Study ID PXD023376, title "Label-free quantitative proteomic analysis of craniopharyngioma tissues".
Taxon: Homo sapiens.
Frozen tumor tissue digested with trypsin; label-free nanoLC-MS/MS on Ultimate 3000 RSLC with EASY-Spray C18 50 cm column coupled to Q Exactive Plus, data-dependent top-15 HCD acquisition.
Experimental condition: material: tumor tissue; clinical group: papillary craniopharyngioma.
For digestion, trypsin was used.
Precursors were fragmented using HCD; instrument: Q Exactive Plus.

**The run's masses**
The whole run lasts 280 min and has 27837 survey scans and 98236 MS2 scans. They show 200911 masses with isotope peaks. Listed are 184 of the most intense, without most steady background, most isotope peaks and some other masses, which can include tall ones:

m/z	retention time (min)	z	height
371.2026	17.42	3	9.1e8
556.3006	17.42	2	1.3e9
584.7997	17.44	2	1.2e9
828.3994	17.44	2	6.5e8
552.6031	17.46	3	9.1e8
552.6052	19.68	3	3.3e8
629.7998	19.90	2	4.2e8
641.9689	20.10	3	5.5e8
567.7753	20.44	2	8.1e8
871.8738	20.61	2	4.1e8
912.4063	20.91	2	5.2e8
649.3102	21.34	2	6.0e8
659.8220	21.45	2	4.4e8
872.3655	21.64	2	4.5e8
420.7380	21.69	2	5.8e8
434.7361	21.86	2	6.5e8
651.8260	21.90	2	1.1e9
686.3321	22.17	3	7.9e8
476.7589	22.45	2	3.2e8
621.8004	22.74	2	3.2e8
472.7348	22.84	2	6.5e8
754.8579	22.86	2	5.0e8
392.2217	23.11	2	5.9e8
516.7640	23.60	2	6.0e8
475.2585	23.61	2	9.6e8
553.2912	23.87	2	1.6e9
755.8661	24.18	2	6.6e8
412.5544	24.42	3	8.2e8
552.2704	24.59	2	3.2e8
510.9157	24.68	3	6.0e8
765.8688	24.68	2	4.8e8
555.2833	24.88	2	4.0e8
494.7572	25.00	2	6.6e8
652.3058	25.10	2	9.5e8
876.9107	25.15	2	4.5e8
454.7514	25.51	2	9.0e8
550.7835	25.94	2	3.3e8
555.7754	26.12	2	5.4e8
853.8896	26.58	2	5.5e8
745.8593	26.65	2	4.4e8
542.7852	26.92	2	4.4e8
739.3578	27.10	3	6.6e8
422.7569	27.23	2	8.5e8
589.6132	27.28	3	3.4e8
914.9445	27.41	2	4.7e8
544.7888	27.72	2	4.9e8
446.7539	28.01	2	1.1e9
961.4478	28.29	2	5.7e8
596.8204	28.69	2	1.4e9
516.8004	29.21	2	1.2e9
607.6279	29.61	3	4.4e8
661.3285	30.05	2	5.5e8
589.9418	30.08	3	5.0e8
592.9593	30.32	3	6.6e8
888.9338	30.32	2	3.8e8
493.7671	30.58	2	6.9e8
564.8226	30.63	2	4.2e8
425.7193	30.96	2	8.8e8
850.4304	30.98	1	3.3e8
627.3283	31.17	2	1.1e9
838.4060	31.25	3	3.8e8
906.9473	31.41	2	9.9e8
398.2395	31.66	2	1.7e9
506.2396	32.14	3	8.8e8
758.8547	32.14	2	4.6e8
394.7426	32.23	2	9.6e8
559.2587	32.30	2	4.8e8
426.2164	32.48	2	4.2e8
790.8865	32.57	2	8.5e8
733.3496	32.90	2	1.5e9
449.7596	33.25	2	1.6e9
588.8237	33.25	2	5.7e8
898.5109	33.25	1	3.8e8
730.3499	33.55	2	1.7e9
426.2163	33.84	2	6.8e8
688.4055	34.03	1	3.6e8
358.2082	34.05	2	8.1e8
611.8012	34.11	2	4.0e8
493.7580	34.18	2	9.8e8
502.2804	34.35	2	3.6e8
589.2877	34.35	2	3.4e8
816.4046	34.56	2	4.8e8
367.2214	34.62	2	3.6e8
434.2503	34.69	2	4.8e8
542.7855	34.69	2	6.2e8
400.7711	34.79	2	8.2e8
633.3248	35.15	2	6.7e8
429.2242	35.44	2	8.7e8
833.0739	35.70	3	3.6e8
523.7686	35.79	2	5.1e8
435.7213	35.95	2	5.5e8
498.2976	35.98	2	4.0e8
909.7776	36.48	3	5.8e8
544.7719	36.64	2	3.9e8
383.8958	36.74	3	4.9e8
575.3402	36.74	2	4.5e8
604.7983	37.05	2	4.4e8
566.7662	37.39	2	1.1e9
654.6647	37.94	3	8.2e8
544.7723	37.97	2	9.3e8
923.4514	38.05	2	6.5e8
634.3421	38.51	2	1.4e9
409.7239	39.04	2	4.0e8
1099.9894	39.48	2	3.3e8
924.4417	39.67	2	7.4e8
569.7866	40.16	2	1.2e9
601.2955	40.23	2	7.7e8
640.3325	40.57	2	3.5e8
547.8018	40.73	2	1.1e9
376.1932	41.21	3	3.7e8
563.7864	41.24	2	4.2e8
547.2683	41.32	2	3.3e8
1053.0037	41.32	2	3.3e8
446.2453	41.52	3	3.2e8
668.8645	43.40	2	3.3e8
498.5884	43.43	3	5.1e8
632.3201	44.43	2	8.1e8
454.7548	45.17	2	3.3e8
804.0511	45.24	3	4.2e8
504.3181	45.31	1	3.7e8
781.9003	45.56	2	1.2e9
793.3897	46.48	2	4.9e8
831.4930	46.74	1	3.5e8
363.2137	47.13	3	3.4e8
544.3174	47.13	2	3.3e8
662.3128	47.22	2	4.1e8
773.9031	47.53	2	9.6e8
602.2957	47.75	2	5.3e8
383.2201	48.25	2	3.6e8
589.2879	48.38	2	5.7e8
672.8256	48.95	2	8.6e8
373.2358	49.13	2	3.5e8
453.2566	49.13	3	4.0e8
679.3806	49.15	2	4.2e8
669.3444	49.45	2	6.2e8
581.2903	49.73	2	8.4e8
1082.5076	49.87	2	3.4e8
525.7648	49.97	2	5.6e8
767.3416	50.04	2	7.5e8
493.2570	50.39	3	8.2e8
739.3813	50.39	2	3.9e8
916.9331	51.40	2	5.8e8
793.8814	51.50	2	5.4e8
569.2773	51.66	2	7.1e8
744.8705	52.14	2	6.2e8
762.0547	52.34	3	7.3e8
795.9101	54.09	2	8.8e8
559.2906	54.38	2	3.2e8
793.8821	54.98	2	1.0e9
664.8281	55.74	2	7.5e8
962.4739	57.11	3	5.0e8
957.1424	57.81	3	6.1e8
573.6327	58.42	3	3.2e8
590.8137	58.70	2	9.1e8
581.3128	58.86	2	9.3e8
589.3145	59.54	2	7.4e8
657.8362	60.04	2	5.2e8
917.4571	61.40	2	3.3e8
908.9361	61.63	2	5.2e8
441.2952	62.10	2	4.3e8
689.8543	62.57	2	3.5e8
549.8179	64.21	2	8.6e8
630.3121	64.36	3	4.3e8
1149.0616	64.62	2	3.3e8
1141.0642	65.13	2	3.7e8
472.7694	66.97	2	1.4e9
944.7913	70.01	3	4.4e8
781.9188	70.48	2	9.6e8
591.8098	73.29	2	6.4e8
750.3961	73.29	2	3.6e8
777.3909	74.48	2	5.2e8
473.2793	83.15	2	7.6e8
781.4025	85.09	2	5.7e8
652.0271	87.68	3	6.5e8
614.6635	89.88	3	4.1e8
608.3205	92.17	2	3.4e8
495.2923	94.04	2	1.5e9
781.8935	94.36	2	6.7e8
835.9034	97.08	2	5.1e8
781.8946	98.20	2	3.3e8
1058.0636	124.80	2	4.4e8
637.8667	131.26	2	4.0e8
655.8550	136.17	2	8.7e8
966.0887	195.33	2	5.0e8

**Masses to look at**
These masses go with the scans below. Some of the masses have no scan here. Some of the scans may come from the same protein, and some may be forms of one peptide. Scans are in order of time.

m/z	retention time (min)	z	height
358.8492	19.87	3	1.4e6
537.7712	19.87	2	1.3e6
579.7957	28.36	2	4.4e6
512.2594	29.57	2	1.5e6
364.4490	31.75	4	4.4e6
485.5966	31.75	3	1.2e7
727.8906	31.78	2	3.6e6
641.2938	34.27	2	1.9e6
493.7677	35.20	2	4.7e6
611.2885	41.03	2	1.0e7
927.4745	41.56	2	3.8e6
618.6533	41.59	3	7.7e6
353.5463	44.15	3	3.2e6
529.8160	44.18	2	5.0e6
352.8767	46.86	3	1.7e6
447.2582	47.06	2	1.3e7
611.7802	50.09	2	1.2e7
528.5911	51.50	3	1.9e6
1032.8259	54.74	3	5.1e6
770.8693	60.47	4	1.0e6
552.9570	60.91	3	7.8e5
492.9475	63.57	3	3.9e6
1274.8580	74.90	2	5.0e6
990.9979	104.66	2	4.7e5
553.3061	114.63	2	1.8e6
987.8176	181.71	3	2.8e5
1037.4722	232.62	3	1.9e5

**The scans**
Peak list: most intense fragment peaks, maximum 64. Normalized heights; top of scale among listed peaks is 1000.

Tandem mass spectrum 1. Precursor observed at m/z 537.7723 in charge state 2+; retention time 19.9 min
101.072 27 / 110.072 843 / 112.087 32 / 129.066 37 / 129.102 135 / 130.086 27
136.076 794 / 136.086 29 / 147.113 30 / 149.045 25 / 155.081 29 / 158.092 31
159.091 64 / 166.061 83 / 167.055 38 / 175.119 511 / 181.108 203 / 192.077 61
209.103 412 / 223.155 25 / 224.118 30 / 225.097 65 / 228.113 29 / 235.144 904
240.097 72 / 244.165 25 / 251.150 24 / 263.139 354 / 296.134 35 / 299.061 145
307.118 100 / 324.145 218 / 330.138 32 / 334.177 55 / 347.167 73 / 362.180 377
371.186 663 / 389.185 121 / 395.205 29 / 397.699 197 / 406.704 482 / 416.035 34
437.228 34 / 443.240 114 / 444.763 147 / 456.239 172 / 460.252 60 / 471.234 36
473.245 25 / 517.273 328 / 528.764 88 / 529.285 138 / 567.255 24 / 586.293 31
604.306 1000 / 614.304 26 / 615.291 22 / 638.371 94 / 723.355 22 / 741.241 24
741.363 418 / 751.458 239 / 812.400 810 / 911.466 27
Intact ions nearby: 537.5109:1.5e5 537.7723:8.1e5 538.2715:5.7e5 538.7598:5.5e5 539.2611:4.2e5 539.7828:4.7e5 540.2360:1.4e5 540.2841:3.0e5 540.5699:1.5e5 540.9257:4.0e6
Candidate: YVAHSGIGDR
ID confidence: 99%
Also possible: none
Explained peaks:
* 110.072 = immonium H
* 112.087 = immonium R-NH3
* 136.076 = immonium Y
* 158.092 = y1-NH3
* 175.119 = y1
* 181.108 = internal AH-CO
* 209.103 = internal AH
* 225.097 = internal HS
* 235.144 = a2
* 263.139 = b2
* 296.134 = internal AHS
* 330.138 = y3-NH3
* 334.177 = b3
* 347.167 = y3
* 362.180 = y7-H2O²⁺
* 371.186 = y7²⁺
* 395.205 = internal VAHS
* 397.699 = y8-H2O²⁺
* 406.704 = y8²⁺
* 443.240 = a4
* 456.239 = y9²⁺
* 460.252 = y4
* 471.234 = b4
* 517.273 = y5
* 528.764 = p-H2O²⁺
* 586.293 = y6-H2O
* 604.306 = y6
* 615.291 = b6
* 723.355 = y7-H2O
* 741.363 = y7
* 812.400 = y8
* 911.466 = y9

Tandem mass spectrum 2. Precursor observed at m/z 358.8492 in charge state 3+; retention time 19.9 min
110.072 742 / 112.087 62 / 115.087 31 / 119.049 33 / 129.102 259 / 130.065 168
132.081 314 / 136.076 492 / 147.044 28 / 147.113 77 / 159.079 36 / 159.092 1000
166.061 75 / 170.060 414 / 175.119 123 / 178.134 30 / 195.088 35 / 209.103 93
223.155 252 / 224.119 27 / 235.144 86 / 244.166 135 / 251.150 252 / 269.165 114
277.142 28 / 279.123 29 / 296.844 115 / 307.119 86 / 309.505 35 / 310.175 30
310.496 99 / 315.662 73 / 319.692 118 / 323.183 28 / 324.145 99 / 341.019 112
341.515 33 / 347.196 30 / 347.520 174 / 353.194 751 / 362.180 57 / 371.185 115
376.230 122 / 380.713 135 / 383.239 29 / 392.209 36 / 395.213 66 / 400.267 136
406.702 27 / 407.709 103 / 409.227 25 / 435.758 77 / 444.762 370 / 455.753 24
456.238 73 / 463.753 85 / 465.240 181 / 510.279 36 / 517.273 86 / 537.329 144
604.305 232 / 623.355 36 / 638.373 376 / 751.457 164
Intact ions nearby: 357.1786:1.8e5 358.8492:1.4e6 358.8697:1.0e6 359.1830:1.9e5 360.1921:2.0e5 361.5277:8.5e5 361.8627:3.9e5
Same neutral mass as scan 1, in a different charge state and at about the same time. Shared peaks include scan 1's y1, y5, y6, y7²⁺, y8²⁺ and y9²⁺.
Candidate: YVAHSGIGDR
ID confidence: 99%
Also possible: none
Explained peaks:
* 110.072 = immonium H
* 112.087 = immonium R-NH3
* 136.076 = immonium Y
* 175.119 = y1
* 235.144 = a2
* 362.180 = y7-H2O²⁺
* 371.185 = y7²⁺
* 406.702 = y8²⁺
* 456.238 = y9²⁺
* 517.273 = y5
* 604.305 = y6
Looks chimeric with: WHLTHRPK (3+), giving y1 147.113, y2 244.166, b2 324.145, y3 400.267, y4 537.329, y5 638.373, y6 751.457

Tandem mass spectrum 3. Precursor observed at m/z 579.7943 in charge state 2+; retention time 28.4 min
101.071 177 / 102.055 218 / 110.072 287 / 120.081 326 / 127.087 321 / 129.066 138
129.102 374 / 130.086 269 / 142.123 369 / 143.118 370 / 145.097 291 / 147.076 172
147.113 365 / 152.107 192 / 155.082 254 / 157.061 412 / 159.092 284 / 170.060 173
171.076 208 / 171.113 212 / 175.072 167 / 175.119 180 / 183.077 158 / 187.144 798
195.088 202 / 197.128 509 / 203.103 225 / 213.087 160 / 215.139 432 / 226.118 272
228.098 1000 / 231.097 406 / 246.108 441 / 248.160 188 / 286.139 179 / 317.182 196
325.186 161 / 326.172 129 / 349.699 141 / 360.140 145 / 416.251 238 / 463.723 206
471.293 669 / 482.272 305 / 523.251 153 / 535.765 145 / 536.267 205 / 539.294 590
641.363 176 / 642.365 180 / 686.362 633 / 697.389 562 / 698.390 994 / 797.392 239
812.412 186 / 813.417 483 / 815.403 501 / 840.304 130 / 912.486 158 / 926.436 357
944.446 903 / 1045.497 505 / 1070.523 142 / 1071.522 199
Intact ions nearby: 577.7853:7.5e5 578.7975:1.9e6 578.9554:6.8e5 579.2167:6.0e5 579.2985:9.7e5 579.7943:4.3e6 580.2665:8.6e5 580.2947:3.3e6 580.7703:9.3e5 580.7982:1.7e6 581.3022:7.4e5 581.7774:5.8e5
Candidate: LTEEFGPHTK
ID confidence: 99%
Also possible: none
Explained peaks:
* 102.055 = immonium E
* 110.072 = immonium H
* 120.081 = immonium F
* 129.102 = y1-H2O
* 130.086 = y1-NH3
* 147.113 = y1
* 187.144 = a2
* 197.128 = b2-H2O
* 215.139 = b2
* 248.160 = y2
* 326.172 = b3-H2O
* 360.140 = internal TEE
* 463.723 = y8-H2O²⁺
* 482.272 = y4
* 523.251 = y9²⁺
* 539.294 = y5
* 686.362 = y6
* 797.392 = y7-H2O
* 815.403 = y7
* 926.436 = y8-H2O
* 944.446 = y8
* 1045.497 = y9

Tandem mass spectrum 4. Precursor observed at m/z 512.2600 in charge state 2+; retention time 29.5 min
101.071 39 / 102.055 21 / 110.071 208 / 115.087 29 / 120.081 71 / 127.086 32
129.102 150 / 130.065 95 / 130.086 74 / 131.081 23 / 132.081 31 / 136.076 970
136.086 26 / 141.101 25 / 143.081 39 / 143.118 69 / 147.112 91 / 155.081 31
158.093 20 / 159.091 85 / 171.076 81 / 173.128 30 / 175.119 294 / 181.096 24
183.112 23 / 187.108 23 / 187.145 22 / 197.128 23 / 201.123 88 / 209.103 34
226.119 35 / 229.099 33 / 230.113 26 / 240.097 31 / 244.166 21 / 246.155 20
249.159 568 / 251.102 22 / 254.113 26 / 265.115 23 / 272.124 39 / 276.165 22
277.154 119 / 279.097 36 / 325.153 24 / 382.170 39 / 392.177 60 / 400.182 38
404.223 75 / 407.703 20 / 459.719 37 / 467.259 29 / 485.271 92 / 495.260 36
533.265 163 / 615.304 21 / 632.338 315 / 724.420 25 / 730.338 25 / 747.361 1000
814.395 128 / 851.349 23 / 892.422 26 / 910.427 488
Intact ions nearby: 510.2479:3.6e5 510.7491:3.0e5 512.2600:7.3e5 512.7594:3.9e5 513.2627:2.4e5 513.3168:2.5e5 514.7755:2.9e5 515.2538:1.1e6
Candidate: IYDVEQTR
ID confidence: 99%
Also possible: none
Explained peaks:
* 101.071 = immonium Q
* 102.055 = immonium E
* 136.076 = immonium Y
* 158.093 = y1-NH3
* 175.119 = y1
* 230.113 = internal QT
* 249.159 = a2
* 251.102 = internal YD-CO
* 276.165 = y2
* 277.154 = b2
* 279.097 = internal YD
* 392.177 = b3
* 404.223 = y3
* 533.265 = y4
* 615.304 = y5-NH3
* 632.338 = y5
* 730.338 = b6-H2O
* 747.361 = y6
* 892.422 = y7-H2O
* 910.427 = y7

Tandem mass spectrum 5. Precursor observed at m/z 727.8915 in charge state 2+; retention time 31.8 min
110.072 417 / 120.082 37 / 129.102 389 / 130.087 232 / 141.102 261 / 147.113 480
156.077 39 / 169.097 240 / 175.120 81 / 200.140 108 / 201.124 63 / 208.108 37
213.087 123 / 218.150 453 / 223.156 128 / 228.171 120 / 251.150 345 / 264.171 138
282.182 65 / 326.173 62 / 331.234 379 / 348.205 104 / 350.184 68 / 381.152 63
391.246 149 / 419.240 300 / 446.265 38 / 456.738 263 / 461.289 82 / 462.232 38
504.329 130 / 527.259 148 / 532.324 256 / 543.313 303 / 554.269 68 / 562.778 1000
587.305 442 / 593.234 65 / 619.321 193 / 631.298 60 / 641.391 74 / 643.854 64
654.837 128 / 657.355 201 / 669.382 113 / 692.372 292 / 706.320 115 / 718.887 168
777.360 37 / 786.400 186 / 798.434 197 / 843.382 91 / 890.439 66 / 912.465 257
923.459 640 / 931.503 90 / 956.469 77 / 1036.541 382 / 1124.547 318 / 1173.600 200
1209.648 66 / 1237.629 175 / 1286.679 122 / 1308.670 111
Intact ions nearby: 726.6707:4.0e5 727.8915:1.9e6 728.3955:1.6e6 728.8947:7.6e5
Candidate: APLHLHENPDLAK
ID confidence: 99%
Also possible: none
Explained peaks:
* 110.072 = immonium H
* 129.102 = y1-H2O
* 130.087 = y1-NH3
* 141.102 = a2
* 147.113 = y1
* 169.097 = b2
* 200.140 = y2-H2O
* 201.124 = y2-NH3
* 213.087 = internal PD
* 218.150 = y2
* 223.156 = internal LH-CO
* 251.150 = internal LH
* 264.171 = b3-H2O
* 282.182 = b3
* 326.173 = internal PDL
* 331.234 = y3
* 348.205 = internal PLH
* 381.152 = internal HEN
* 391.246 = a4
* 419.240 = b4
* 446.265 = y4
* 456.738 = b8²⁺
* 461.289 = internal PLHL
* 462.232 = y8²⁺
* 504.329 = a5
* 532.324 = b5
* 543.313 = y5
* 554.269 = b10-NH3²⁺
* 562.778 = b10²⁺
* 587.305 = y10²⁺
* 619.321 = b11²⁺
* 641.391 = a6
* 654.837 = b12²⁺
* 657.355 = y6
* 669.382 = b6
* 692.372 = y12²⁺
* 718.887 = p-H2O²⁺
* 786.400 = y7
* 912.465 = b8
* 923.459 = y8
* 1036.541 = y9
* 1124.547 = b10
* 1173.600 = y10
* 1237.629 = b11
* 1286.679 = y11
* 1308.670 = b12

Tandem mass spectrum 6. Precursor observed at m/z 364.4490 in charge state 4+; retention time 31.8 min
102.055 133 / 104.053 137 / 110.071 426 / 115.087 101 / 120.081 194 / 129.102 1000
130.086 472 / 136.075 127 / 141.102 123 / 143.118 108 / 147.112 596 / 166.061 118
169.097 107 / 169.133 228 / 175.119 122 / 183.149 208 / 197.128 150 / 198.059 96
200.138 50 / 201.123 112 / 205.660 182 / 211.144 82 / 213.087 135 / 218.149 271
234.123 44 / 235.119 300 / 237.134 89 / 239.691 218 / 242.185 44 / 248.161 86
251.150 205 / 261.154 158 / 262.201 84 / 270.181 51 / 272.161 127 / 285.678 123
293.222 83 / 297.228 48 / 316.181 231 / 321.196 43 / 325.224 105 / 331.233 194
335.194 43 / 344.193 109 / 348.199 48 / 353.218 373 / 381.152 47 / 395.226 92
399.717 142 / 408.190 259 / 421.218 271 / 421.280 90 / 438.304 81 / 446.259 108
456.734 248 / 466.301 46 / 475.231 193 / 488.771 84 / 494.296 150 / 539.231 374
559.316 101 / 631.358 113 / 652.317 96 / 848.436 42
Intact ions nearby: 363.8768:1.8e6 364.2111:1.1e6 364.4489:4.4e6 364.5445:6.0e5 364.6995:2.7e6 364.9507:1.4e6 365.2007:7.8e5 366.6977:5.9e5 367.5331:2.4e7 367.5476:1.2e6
Same neutral mass as scan 5, at another charge and at about the same time. Shared peaks include that scan's b2, b8²⁺, y1, y2, y3 and y4.
Candidate: APLHLHENPDLAK
ID confidence: 99%
Also possible: none
Explained peaks:
* 102.055 = immonium E
* 110.071 = immonium H
* 129.102 = y1-H2O
* 130.086 = y1-NH3
* 141.102 = a2
* 147.112 = y1
* 169.097 = b2
* 200.138 = y2-H2O
* 201.123 = y2-NH3
* 218.149 = y2
* 272.161 = y5²⁺
* 331.233 = y3
* 335.194 = b6²⁺
* 348.199 = internal PLH
* 381.152 = internal HEN
* 399.717 = b7²⁺
* 446.259 = y4
* 456.734 = b8²⁺

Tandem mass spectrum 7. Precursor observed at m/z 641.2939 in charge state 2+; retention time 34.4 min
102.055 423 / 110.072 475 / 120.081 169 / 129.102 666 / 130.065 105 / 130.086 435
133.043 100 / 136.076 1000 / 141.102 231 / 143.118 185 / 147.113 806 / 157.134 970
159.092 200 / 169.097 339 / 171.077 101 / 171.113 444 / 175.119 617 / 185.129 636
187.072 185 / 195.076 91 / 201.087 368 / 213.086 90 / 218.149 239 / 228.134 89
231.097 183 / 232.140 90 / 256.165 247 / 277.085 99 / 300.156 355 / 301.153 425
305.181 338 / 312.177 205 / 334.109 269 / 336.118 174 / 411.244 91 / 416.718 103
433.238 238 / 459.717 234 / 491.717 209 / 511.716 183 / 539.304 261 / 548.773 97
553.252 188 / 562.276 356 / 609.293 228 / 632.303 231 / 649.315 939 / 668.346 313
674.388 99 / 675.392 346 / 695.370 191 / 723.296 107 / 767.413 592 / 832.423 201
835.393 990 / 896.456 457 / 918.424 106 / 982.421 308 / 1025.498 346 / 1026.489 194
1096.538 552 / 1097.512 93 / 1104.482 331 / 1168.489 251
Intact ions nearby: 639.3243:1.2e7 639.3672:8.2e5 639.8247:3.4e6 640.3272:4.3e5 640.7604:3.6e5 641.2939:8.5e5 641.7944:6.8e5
Candidate: LGEM(ox)WSEQSAK
ID confidence: 99%
Also possible: none
Explained peaks:
* 102.055 = immonium E
* 129.102 = y1-H2O
* 130.086 = y1-NH3
* 143.118 = a2
* 147.113 = y1
* 159.092 = immonium W
* 171.113 = b2
* 218.149 = y2
* 300.156 = b3
* 305.181 = y3
* 433.238 = y4
* 459.717 = y8-CH4SO²⁺
* 491.717 = y8²⁺
* 562.276 = y5
* 609.293 = p-CH4SO²⁺
* 649.315 = y6
* 835.393 = y7
* 918.424 = y8-CH4SO
* 982.421 = y8
* 1168.489 = y10
Looks chimeric with: ALAEEVEQVHR (2+), giving y1 175.119, b2 185.129, b3 256.165, y2 312.177, y3 411.244, y4 539.304, y5 668.346, y6 767.413, y7 896.456, y8 1025.498, y9 1096.538

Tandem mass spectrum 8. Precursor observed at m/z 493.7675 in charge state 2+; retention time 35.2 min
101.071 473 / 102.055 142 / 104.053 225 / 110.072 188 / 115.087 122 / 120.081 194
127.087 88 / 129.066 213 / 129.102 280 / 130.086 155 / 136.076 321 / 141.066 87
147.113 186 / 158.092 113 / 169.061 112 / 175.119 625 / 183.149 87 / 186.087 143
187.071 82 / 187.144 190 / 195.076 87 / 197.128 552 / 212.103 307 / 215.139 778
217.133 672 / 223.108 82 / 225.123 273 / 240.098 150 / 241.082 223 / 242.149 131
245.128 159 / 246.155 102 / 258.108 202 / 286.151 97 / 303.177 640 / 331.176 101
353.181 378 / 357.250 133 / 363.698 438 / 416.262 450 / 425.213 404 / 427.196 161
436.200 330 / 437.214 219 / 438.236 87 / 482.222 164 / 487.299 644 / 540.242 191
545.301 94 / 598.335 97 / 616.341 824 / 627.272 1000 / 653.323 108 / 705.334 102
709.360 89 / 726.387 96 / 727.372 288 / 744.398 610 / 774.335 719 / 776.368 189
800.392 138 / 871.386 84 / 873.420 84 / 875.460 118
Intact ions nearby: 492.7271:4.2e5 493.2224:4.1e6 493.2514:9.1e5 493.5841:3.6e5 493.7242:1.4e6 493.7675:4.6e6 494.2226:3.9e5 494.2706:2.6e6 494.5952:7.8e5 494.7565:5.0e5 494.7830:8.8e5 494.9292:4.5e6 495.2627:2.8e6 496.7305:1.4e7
Candidate: ELQEALGAR
ID confidence: 99%
Also possible: none
Explained peaks:
* 101.071 = immonium Q
* 102.055 = a1
* 129.066 = internal GA
* 158.092 = y1-NH3
* 175.119 = y1
* 215.139 = a2
* 225.123 = b2-H2O
* 240.098 = internal QE-H2O
* 242.149 = internal LQ
* 246.155 = y2
* 258.108 = internal QE
* 286.151 = y3-NH3
* 303.177 = y3
* 353.181 = b3-H2O
* 363.698 = y7-H2O²⁺
* 416.262 = y4
* 482.222 = b4-H2O
* 487.299 = y5
* 598.335 = y6-H2O
* 616.341 = y6
* 726.387 = y7-H2O
* 727.372 = y7-NH3
* 744.398 = y7
Looks chimeric with: GGPFSDSYR (2+), giving b3 212.103, y3 425.213, y4 540.242, y5 627.272

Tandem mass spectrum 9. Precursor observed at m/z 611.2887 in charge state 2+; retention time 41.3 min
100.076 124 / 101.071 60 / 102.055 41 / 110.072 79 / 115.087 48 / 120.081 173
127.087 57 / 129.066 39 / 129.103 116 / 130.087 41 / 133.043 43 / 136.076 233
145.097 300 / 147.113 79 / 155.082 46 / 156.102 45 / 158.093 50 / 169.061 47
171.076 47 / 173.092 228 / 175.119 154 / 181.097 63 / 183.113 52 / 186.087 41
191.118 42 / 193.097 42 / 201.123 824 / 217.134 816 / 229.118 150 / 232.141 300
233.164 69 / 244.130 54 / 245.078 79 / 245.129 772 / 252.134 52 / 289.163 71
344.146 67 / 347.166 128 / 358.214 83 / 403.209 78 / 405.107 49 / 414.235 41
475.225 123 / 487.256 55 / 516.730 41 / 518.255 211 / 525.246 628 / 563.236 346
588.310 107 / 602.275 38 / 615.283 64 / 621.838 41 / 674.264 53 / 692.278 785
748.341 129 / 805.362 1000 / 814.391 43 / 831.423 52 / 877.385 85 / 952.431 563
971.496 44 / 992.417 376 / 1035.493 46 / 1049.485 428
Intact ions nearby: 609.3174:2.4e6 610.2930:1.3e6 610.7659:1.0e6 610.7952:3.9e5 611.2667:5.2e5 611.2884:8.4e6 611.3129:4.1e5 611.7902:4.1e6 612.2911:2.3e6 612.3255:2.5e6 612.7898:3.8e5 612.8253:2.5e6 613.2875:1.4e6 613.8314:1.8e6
Candidate: ATPFIEC(cam)NGGR
ID confidence: 99%
Also possible: none
Explained peaks:
* 102.055 = immonium E
* 120.081 = immonium F
* 133.043 = immonium C(cam)
* 145.097 = a2
* 155.082 = b2-H2O
* 158.093 = y1-NH3
* 173.092 = b2
* 175.119 = y1
* 217.134 = internal PF-CO
* 232.141 = y2
* 245.129 = internal PF
* 252.134 = b3-H2O
* 289.163 = y3
* 358.214 = internal PFI
* 403.209 = y4
* 487.256 = internal PFIE
* 516.730 = y9-NH3²⁺
* 525.246 = y9²⁺
* 563.236 = y5
* 674.264 = y6-H2O
* 692.278 = y6
* 805.362 = y7
* 952.431 = y8
* 1049.485 = y9

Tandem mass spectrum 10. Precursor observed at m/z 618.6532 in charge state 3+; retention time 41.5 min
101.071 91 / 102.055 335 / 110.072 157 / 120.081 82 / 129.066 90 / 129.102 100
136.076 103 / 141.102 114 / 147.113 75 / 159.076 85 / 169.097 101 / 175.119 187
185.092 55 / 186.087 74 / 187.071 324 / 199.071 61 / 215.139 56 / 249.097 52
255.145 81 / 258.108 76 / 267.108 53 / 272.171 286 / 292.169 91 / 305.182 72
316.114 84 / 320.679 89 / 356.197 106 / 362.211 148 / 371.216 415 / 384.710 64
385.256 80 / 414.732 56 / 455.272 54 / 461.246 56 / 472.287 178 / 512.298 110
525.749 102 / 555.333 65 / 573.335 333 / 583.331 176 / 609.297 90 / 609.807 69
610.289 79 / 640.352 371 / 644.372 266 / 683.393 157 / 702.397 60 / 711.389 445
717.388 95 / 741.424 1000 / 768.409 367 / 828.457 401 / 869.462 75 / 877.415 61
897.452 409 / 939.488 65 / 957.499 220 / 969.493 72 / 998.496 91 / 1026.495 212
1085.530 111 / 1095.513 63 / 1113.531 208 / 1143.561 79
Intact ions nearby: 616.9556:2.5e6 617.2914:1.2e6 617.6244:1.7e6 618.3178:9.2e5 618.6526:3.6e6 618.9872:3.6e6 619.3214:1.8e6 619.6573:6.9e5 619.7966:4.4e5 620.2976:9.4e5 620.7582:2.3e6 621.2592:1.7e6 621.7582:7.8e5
Candidate: RGLGAGAGAGEESPATSLPR
ID confidence: 99%
Also possible: none
Explained peaks:
* 101.071 = internal GA-CO
* 102.055 = immonium E
* 129.066 = internal GA
* 141.102 = internal PA-CO
* 159.076 = internal GE-CO
* 169.097 = internal PA
* 175.119 = y1
* 185.092 = internal SP
* 186.087 = internal GAG
* 187.071 = internal GE
* 255.145 = y2-NH3
* 258.108 = internal AGE
* 272.171 = y2
* 292.169 = b7²⁺
* 316.114 = internal GEE
* 320.679 = b8²⁺
* 356.197 = b9²⁺
* 362.211 = y7-H2O²⁺
* 371.216 = y7²⁺
* 384.710 = b10²⁺
* 385.256 = y3
* 414.732 = y8²⁺
* 455.272 = b5
* 472.287 = y4
* 512.298 = b6
* 555.333 = a7
* 573.335 = y5
* 583.331 = b7
* 640.352 = b8
* 644.372 = y6
* 683.393 = a9
* 711.389 = b9
* 741.424 = y7
* 768.409 = b10
* 828.457 = y8
* 869.462 = a11
* 897.452 = b11
* 939.488 = y9-H2O
* 957.499 = y9
* 998.496 = a12
* 1026.495 = b12
* 1085.530 = a13
* 1095.513 = b13-H2O
* 1113.531 = b13
* 1143.561 = y11

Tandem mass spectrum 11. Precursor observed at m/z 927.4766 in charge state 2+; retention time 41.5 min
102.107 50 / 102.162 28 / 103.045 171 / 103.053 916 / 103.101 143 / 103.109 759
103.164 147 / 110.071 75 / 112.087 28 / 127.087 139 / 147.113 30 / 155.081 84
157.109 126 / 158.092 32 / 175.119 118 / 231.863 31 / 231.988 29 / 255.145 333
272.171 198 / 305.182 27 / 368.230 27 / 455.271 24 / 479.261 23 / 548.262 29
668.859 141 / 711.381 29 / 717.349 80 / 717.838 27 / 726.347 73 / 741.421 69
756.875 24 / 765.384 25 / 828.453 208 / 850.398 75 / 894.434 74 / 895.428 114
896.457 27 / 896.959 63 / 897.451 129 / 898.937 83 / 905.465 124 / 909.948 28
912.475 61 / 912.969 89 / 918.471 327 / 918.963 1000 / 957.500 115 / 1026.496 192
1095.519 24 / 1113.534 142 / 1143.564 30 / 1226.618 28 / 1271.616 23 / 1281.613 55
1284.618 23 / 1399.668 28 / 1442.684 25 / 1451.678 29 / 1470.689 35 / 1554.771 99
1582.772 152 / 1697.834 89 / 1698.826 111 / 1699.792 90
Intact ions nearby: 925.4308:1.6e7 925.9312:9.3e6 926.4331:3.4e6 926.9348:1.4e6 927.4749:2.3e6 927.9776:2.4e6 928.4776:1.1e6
The same neutral mass as scan 10, in a different charge state and at about the same time. Recurring here: that scan's b12, b13, y1, y2, y7, y8, y9 and y11.
Candidate: RGLGAGAGAGEESPATSLPR
ID confidence: 99%
Also possible: none
Explained peaks:
* 112.087 = immonium R-NH3
* 157.109 = y1-H2O
* 158.092 = y1-NH3
* 175.119 = y1
* 255.145 = y2-NH3
* 272.171 = y2
* 368.230 = y3-NH3
* 455.271 = b5
* 548.262 = b13-H2O²⁺
* 711.381 = b9
* 726.347 = b17-H2O²⁺
* 741.421 = y7
* 828.453 = y8
* 897.451 = b11
* 918.471 = p-H2O²⁺
* 918.963 = p-NH3²⁺
* 957.500 = y9
* 1026.496 = b12
* 1095.519 = b13-H2O
* 1113.534 = b13
* 1143.564 = y11
* 1271.616 = y13
* 1281.613 = b15
* 1399.668 = y15
* 1451.678 = b17-H2O
* 1554.771 = a18
* 1582.772 = b18
* 1697.834 = y19
* 1698.826 = y19 M+1

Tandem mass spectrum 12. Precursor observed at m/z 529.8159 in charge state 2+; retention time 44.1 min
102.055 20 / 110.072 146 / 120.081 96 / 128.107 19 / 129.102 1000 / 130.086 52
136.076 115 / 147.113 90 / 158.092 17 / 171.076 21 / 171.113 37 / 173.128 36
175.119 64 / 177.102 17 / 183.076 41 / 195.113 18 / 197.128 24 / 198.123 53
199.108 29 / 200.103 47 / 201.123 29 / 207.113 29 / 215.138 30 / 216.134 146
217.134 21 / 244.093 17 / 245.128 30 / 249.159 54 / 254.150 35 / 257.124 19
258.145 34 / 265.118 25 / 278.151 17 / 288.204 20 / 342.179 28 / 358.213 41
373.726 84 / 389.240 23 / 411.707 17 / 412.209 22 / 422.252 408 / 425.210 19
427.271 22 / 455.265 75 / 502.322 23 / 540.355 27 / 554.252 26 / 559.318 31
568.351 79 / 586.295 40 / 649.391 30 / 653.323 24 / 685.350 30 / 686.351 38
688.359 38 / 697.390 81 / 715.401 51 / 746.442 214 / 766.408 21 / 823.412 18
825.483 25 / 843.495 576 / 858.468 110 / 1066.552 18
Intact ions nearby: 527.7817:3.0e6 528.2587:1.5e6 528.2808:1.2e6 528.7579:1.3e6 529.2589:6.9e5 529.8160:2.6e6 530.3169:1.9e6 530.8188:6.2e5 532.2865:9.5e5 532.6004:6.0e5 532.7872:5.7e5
Candidate: SKPPFLLEK
ID confidence: 99%
Also possible: none
Explained peaks:
* 102.055 = immonium E
* 120.081 = immonium F
* 129.102 = y1-H2O
* 130.086 = y1-NH3
* 147.113 = y1
* 195.113 = internal PP
* 198.123 = b2-H2O
* 199.108 = b2-NH3
* 216.134 = b2
* 217.134 = internal PF-CO
* 245.128 = internal PF
* 258.145 = y2-H2O
* 342.179 = internal PPF
* 358.213 = internal PFL
* 373.726 = y6²⁺
* 389.240 = y3
* 422.252 = y7²⁺
* 455.265 = internal PPFL
* 502.322 = y4
* 568.351 = internal PPFLL
* 649.391 = y5
* 697.390 = internal PPFLLE
* 746.442 = y6
* 825.483 = y7-H2O
* 843.495 = y7

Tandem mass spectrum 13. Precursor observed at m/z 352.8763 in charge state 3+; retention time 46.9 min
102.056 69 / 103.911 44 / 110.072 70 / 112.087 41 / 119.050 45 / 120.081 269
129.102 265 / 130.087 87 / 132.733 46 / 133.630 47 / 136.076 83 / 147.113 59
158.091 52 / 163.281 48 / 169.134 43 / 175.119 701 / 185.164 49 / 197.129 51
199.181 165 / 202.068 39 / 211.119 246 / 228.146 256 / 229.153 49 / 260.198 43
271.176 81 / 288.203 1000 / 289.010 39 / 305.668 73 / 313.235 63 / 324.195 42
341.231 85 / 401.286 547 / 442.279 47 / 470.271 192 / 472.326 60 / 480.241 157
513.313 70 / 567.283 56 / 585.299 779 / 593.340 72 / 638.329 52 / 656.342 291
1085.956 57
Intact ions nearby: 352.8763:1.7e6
Candidate: ARLEDALLR
ID confidence: 99%
Also possible: none
Explained peaks:
* 102.056 = immonium E
* 112.087 = immonium R-NH3
* 158.091 = y1-NH3
* 175.119 = y1
* 211.119 = b2-NH3
* 228.146 = b2
* 271.176 = y2-NH3
* 288.203 = y2
* 313.235 = a3
* 341.231 = b3
* 401.286 = y3
* 442.279 = a4
* 470.271 = b4
* 472.326 = y4
* 567.283 = b5-H2O
* 585.299 = b5
* 638.329 = b6-H2O
* 656.342 = b6

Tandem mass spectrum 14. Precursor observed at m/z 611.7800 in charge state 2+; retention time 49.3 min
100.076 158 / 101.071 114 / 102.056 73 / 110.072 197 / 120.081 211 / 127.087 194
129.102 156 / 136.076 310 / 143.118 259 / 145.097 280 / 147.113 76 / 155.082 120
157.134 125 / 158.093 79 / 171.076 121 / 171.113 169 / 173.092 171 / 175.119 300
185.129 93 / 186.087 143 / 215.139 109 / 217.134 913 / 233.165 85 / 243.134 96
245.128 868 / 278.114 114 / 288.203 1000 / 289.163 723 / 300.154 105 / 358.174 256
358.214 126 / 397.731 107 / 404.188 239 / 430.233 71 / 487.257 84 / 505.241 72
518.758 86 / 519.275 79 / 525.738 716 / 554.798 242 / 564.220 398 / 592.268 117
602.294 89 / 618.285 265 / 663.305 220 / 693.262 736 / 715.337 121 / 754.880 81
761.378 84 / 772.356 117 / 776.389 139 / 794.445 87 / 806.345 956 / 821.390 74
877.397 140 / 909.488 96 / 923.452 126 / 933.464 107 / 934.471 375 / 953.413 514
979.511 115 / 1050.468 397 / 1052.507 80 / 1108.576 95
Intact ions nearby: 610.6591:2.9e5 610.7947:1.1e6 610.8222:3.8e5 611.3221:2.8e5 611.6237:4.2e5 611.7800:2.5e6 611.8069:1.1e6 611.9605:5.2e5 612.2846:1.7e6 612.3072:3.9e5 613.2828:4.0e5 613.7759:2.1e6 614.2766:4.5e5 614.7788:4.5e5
Against scan 9, the neutral mass is about 0.98 Da heavier. Shared peaks include scan 9's b2, y1 and y3. Shifted by that mass: scan 9's y4 to 404.188, y5 to 564.220, y6 to 693.262, y7 to 806.345, y8 to 953.413.
Candidate: ATPFIEC(cam)N(deam)GGR
ID confidence: 99%
Also possible: none
Explained peaks:
* 102.056 = immonium E
* 120.081 = immonium F
* 145.097 = a2
* 155.082 = b2-H2O
* 158.093 = y1-NH3
* 173.092 = b2
* 175.119 = y1
* 289.163 = y3
* 358.214 = internal PFI
* 404.188 = y4
* 487.257 = internal PFIE
* 525.738 = y9²⁺
* 564.220 = y5
* 693.262 = y6
* 806.345 = y7
* 953.413 = y8
* 1050.468 = y9

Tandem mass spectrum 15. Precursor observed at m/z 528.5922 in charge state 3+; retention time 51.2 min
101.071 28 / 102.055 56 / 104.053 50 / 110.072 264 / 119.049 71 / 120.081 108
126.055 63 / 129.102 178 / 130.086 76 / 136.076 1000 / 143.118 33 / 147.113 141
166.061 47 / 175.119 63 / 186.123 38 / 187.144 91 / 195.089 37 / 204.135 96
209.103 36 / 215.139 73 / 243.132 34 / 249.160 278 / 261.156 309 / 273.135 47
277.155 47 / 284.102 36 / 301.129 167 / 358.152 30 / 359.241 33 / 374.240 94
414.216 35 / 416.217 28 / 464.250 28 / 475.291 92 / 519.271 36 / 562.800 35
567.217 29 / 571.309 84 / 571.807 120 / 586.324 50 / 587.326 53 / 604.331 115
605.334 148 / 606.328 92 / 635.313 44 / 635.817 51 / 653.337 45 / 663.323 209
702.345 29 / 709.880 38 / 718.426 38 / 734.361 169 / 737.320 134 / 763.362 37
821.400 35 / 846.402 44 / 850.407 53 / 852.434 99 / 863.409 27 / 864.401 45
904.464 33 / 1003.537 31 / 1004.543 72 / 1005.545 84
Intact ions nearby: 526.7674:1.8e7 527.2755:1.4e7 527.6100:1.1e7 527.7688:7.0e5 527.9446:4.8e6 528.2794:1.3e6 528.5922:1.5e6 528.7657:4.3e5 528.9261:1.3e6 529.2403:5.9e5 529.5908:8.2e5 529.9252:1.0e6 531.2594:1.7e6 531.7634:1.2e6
Candidate: AHN(deam)QDLGLAGSC(cam)LAR
ID confidence: 85%
Also possible: AHNQ(deam)DLGLAGSC(cam)LAR, probability 15%
Too few site-determining ions to place the modification firmly.
Explained peaks (best match):
* 101.071 = immonium Q
* 110.072 = immonium H
* 175.119 = y1
* 209.103 = b2
* 359.241 = y3
* 519.271 = y4
* 567.217 = b5
* 663.323 = y6
* 734.361 = y7
* 737.320 = b7
* 850.407 = b8
* 904.464 = y9

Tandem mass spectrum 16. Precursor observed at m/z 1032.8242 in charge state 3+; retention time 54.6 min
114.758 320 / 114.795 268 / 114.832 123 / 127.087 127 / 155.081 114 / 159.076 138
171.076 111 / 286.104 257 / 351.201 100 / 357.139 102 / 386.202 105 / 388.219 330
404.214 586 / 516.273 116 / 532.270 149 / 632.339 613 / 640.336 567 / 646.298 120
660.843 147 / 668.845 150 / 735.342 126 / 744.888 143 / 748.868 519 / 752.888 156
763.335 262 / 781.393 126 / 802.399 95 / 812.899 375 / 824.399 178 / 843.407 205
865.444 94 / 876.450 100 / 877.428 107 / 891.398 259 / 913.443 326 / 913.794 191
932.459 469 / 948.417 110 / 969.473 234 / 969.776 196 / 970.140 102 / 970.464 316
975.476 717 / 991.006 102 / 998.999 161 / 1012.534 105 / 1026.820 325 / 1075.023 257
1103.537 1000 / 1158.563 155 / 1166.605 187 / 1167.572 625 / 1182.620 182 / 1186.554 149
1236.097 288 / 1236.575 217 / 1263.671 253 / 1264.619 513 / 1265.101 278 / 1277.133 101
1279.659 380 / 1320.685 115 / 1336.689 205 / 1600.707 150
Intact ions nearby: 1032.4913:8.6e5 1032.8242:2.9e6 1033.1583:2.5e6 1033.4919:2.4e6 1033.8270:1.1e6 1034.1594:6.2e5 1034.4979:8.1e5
Candidate: GDEGPIGHQGPIGQEGAPGRP(ox)GSP(ox)GLP(ox)GMP(ox)GR
ID confidence: 20%
Also possible: GDEGPIGHQGPIGQEGAP(ox)GRP(ox)GSPGLP(ox)GMP(ox)GR, probability 5%
Too few site-determining ions to place the modification firmly.
Explained peaks (best match):
* 646.298 = y6
* 735.342 = a8
* 748.868 = y15²⁺
* 763.335 = b8
* 812.899 = y17²⁺
* 877.428 = y18²⁺
* 891.398 = b9
* 932.459 = y29³⁺
* 948.417 = b10
* 975.476 = y30³⁺
* 1026.820 = p-H2O³⁺
* 1075.023 = y22²⁺
* 1103.537 = y23²⁺
* 1158.563 = b12
* 1167.572 = y24²⁺
* 1186.554 = y12
* 1236.097 = y25²⁺
* 1264.619 = y26²⁺

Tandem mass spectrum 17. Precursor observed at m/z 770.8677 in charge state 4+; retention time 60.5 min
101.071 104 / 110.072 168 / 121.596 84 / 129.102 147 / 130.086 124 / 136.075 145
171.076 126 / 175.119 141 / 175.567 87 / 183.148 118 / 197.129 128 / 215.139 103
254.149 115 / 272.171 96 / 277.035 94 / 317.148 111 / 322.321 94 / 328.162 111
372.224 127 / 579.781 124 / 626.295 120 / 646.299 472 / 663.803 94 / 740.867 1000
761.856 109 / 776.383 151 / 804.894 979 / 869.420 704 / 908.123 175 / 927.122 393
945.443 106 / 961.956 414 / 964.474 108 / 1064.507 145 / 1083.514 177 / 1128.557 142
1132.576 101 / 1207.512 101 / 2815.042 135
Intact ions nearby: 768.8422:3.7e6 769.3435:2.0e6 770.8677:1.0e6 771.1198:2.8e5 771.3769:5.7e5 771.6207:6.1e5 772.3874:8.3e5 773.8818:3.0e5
Candidate: GDEGPIGHQGPIGQEGAPGRPGSP(ox)GLP(ox)GMP(ox)GR
ID confidence: 10%
Also possible: GDEGPIGHQGPIGQEGAP(ox)GRPGSPGLP(ox)GMP(ox)GR, probability 10%; GDEGPIGHQGPIGQEGAPGRP(ox)GSPGLP(ox)GMP(ox)GR, probability 10%
Too few site-determining ions to place the modification firmly.
Explained peaks (best match):
* 101.071 = immonium Q
* 110.072 = immonium H
* 171.076 = internal P(ox)G
* 175.119 = y1
* 328.162 = y3-NH3
* 579.781 = b12²⁺
* 646.299 = y6
* 663.803 = b14-NH3²⁺
* 740.867 = y15²⁺
* 776.383 = y16²⁺
* 804.894 = y17²⁺
* 869.420 = y18²⁺
* 908.123 = y28³⁺
* 927.122 = y29³⁺
* 961.956 = y20²⁺

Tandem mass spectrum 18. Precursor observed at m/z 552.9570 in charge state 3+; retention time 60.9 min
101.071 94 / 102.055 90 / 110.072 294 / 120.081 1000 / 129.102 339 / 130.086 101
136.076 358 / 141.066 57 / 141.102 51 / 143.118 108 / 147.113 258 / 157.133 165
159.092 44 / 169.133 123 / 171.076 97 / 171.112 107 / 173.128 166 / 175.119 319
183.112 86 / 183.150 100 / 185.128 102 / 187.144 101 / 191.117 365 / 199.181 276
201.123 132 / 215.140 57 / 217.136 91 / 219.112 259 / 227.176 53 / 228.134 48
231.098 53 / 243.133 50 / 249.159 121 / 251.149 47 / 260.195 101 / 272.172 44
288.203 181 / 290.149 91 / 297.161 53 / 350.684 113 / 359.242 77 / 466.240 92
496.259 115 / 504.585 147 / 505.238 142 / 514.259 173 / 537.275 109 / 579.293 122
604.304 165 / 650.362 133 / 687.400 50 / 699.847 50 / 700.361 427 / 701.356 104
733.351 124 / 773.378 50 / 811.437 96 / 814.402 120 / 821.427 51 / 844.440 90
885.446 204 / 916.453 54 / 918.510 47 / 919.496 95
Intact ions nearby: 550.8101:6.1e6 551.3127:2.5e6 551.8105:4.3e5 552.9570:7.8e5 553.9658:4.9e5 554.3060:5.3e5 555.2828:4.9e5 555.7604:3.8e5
Candidate: EREVPISLEVSQDR
ID confidence: 99%
Also possible: none
Explained peaks:
* 101.071 = immonium Q
* 102.055 = a1
* 175.119 = y1
* 290.149 = y2
* 297.161 = b5-H2O²⁺
* 496.259 = b4-H2O
* 505.238 = y4
* 514.259 = b4
* 604.304 = y5
* 733.351 = y6
* 811.437 = b7
* 916.453 = y8-NH3

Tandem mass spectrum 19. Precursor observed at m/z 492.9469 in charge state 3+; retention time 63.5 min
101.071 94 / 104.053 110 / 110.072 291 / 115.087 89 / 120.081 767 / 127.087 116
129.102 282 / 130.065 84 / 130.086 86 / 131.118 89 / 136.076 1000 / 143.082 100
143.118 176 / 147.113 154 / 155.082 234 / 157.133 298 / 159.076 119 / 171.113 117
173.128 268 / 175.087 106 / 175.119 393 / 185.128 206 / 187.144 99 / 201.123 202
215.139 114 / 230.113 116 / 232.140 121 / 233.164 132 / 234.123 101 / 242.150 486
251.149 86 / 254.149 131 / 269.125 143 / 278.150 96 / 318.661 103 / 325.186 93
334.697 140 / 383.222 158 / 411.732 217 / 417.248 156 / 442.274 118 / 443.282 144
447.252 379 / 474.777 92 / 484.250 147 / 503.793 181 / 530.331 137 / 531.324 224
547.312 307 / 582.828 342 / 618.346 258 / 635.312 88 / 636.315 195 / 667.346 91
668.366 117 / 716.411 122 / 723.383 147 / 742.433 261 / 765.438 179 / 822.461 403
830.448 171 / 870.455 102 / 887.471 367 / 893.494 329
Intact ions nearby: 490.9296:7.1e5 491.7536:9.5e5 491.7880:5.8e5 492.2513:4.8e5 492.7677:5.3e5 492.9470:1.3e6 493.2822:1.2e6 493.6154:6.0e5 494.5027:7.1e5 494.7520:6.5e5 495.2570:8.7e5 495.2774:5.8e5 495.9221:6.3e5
Candidate: AGLAASLAGPHSIVGR
ID confidence: 99%
Also possible: none
Explained peaks:
* 101.071 = a2
* 110.072 = immonium H
* 175.119 = y1
* 230.113 = internal AAS
* 232.140 = y2
* 242.150 = b3
* 334.697 = y6²⁺
* 383.222 = y7²⁺
* 411.732 = y8²⁺
* 447.252 = y9²⁺
* 503.793 = y10²⁺
* 531.324 = y5
* 547.312 = y11²⁺
* 582.828 = y12²⁺
* 618.346 = y13²⁺
* 765.438 = y7
* 822.461 = y8
* 893.494 = y9

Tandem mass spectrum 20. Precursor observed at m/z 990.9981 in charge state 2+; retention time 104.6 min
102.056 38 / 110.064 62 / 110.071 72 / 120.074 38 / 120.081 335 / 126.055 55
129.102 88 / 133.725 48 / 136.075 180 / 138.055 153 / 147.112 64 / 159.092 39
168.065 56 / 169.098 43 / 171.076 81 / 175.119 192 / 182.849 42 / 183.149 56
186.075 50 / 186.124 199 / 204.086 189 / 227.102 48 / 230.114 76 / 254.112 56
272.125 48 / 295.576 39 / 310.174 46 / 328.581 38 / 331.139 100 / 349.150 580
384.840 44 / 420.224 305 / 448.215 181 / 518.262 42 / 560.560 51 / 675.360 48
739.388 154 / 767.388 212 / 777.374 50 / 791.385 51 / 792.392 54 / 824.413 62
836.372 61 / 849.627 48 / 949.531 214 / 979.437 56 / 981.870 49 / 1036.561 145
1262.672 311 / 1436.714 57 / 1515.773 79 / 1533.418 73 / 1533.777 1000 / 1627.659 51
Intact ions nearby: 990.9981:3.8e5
Candidate: FSNVPSSPESPIGGTITYK
ID confidence: 99%
Also possible: none
Explained peaks:
* 102.056 = immonium E
* 120.081 = immonium F
* 129.102 = y1-H2O
* 136.075 = immonium Y
* 147.112 = y1
* 227.102 = internal PE
* 254.112 = internal PSS-H2O
* 272.125 = internal PSS
* 310.174 = y2
* 331.139 = b3-H2O
* 349.150 = b3
* 420.224 = a4
* 448.215 = b4
* 739.388 = y7
* 767.388 = y15²⁺
* 949.531 = y9
* 1036.561 = y10
* 1262.672 = y12
* 1436.714 = y14
* 1515.773 = y15-H2O
* 1533.777 = y15

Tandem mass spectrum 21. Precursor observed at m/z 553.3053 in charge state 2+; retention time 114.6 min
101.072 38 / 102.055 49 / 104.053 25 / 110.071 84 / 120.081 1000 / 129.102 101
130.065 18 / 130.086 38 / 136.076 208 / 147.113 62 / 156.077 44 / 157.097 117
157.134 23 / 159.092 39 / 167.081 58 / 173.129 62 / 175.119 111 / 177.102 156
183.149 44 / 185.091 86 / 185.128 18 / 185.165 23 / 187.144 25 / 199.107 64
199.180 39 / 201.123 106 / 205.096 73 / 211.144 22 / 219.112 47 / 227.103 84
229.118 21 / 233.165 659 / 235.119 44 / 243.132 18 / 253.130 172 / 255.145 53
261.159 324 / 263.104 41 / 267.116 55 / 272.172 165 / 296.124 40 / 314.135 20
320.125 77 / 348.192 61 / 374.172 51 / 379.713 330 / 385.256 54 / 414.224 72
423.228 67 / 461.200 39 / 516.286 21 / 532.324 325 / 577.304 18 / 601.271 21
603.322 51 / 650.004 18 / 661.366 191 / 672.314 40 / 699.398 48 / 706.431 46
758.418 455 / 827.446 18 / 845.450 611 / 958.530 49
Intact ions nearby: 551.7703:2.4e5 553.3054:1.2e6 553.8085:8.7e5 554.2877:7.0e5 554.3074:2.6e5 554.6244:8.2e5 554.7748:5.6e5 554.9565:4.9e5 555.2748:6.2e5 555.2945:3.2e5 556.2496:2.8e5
Candidate: FLSPEFIPR
ID confidence: 99%
Also possible: none
Explained peaks:
* 102.055 = immonium E
* 120.081 = immonium F
* 157.097 = internal SP-CO
* 167.081 = internal SP-H2O
* 173.129 = internal LS-CO
* 175.119 = y1
* 183.149 = internal IP-CO
* 185.091 = internal SP
* 199.107 = internal PE-CO
* 201.123 = internal LS
* 211.144 = internal IP
* 227.103 = internal PE
* 233.165 = a2
* 255.145 = y2-NH3
* 261.159 = b2
* 272.172 = y2
* 296.124 = internal SPE-H2O
* 314.135 = internal SPE
* 348.192 = b3
* 374.172 = internal PEF
* 379.713 = y6²⁺
* 385.256 = y3
* 414.224 = y7-H2O²⁺
* 423.228 = y7²⁺
* 461.200 = internal SPEF
* 532.324 = y4
* 661.366 = y5
* 758.418 = y6
* 827.446 = y7-H2O
* 845.450 = y7
* 958.530 = y8

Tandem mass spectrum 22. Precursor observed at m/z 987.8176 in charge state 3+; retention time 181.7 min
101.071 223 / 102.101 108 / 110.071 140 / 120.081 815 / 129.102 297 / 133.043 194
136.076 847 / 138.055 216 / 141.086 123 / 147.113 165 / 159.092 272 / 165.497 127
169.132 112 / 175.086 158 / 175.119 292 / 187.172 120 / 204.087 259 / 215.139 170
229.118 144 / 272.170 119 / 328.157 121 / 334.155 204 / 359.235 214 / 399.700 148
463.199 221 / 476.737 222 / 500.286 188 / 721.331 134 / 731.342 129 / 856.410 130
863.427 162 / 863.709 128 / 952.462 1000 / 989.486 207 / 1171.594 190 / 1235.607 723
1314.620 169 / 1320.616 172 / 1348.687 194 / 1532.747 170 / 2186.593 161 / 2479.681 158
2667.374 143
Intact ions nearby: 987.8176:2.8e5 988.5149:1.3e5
Candidate: not identified

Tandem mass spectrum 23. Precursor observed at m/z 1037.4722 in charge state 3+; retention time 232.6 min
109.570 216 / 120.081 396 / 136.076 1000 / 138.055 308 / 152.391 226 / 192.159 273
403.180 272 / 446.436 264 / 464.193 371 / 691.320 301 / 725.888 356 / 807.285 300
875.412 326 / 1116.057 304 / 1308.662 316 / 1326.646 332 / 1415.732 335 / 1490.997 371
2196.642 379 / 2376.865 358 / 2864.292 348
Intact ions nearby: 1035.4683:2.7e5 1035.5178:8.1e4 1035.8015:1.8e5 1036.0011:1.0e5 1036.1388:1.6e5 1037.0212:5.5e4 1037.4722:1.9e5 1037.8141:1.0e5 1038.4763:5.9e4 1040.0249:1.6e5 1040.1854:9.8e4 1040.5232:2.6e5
Candidate: MLDMSFKDAERGDDTSC(cam)ENLLDAFSIK via the M+2 peak
ID confidence: 35%
Also possible: none
Explained peaks:
* 120.081 = immonium F
* 691.320 = b12²⁺
* 2864.292 = y25

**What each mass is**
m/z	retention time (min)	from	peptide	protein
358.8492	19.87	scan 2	YVAHSGIGDR	ITIH5
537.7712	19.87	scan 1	YVAHSGIGDR	ITIH5
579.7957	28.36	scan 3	LTEEFGPHTK	NCKAP1L
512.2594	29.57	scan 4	IYDVEQTR	IQGAP2
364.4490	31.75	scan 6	APLHLHENPDLAK	NCKAP1L
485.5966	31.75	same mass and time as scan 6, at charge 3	APLHLHENPDLAK	NCKAP1L
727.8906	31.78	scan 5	APLHLHENPDLAK	NCKAP1L
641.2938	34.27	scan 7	LGEM(ox)WSEQSAK	HMGB2
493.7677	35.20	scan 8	ELQEALGAR	SYNM
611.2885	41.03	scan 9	ATPFIEC(cam)NGGR	COL4A2
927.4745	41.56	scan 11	RGLGAGAGAGEESPATSLPR	PGRMC2
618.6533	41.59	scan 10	RGLGAGAGAGEESPATSLPR	PGRMC2
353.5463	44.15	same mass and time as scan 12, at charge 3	SKPPFLLEK	NCKAP1L
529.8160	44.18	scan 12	SKPPFLLEK	NCKAP1L
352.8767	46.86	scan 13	ARLEDALLR	SYNM
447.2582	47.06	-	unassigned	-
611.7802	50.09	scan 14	ATPFIEC(cam)N(deam)GGR	COL4A2
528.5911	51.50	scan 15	AHN(deam)QDLGLAGSC(cam)LAR (site uncertain)	COL4A2
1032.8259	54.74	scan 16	GDEGPIGHQGPIGQEGAPGRP(ox)GSP(ox)GLP(ox)GMP(ox)GR (only a guess)	COL4A2, if the peptide is right
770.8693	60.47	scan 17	GDEGPIGHQGPIGQEGAPGRPGSP(ox)GLP(ox)GMP(ox)GR (only a guess)	COL4A2, if the peptide is right
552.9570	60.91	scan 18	EREVPISLEVSQDR	SYNM
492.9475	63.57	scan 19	AGLAASLAGPHSIVGR	SOD3
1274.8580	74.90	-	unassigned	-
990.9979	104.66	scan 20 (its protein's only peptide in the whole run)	FSNVPSSPESPIGGTITYK	ADGRF5 (rests on one peptide)
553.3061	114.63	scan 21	FLSPEFIPR	MRPL19
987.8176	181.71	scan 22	unassigned	-
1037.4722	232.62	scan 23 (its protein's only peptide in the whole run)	MLDMSFKDAERGDDTSC(cam)ENLLDAFSIK via the M+2 peak (only a guess)	SYNE2, if the peptide is right (rests on one peptide)

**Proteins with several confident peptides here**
- Scans 3, 5, 6 and 12: 3 peptides of Nck-associated protein 1-like (NCKAP1L, P55160). These scans cover residues 41-49, 190-199 and 501-513 of its 1127 residues.
- Scans 8, 13 and 18: 3 peptides of Synemin (SYNM, O15061). These scans cover residues 119-127, 249-257 and 574-587 of its 1565 residues.
- Scans 9, 14 and 15: 2 peptides of Collagen alpha-2(IV) chain (COL4A2, P08572). These scans cover residues 1526-1540 and 1652-1662 of its 1712 residues. Scans 16 and 17 may belong here too.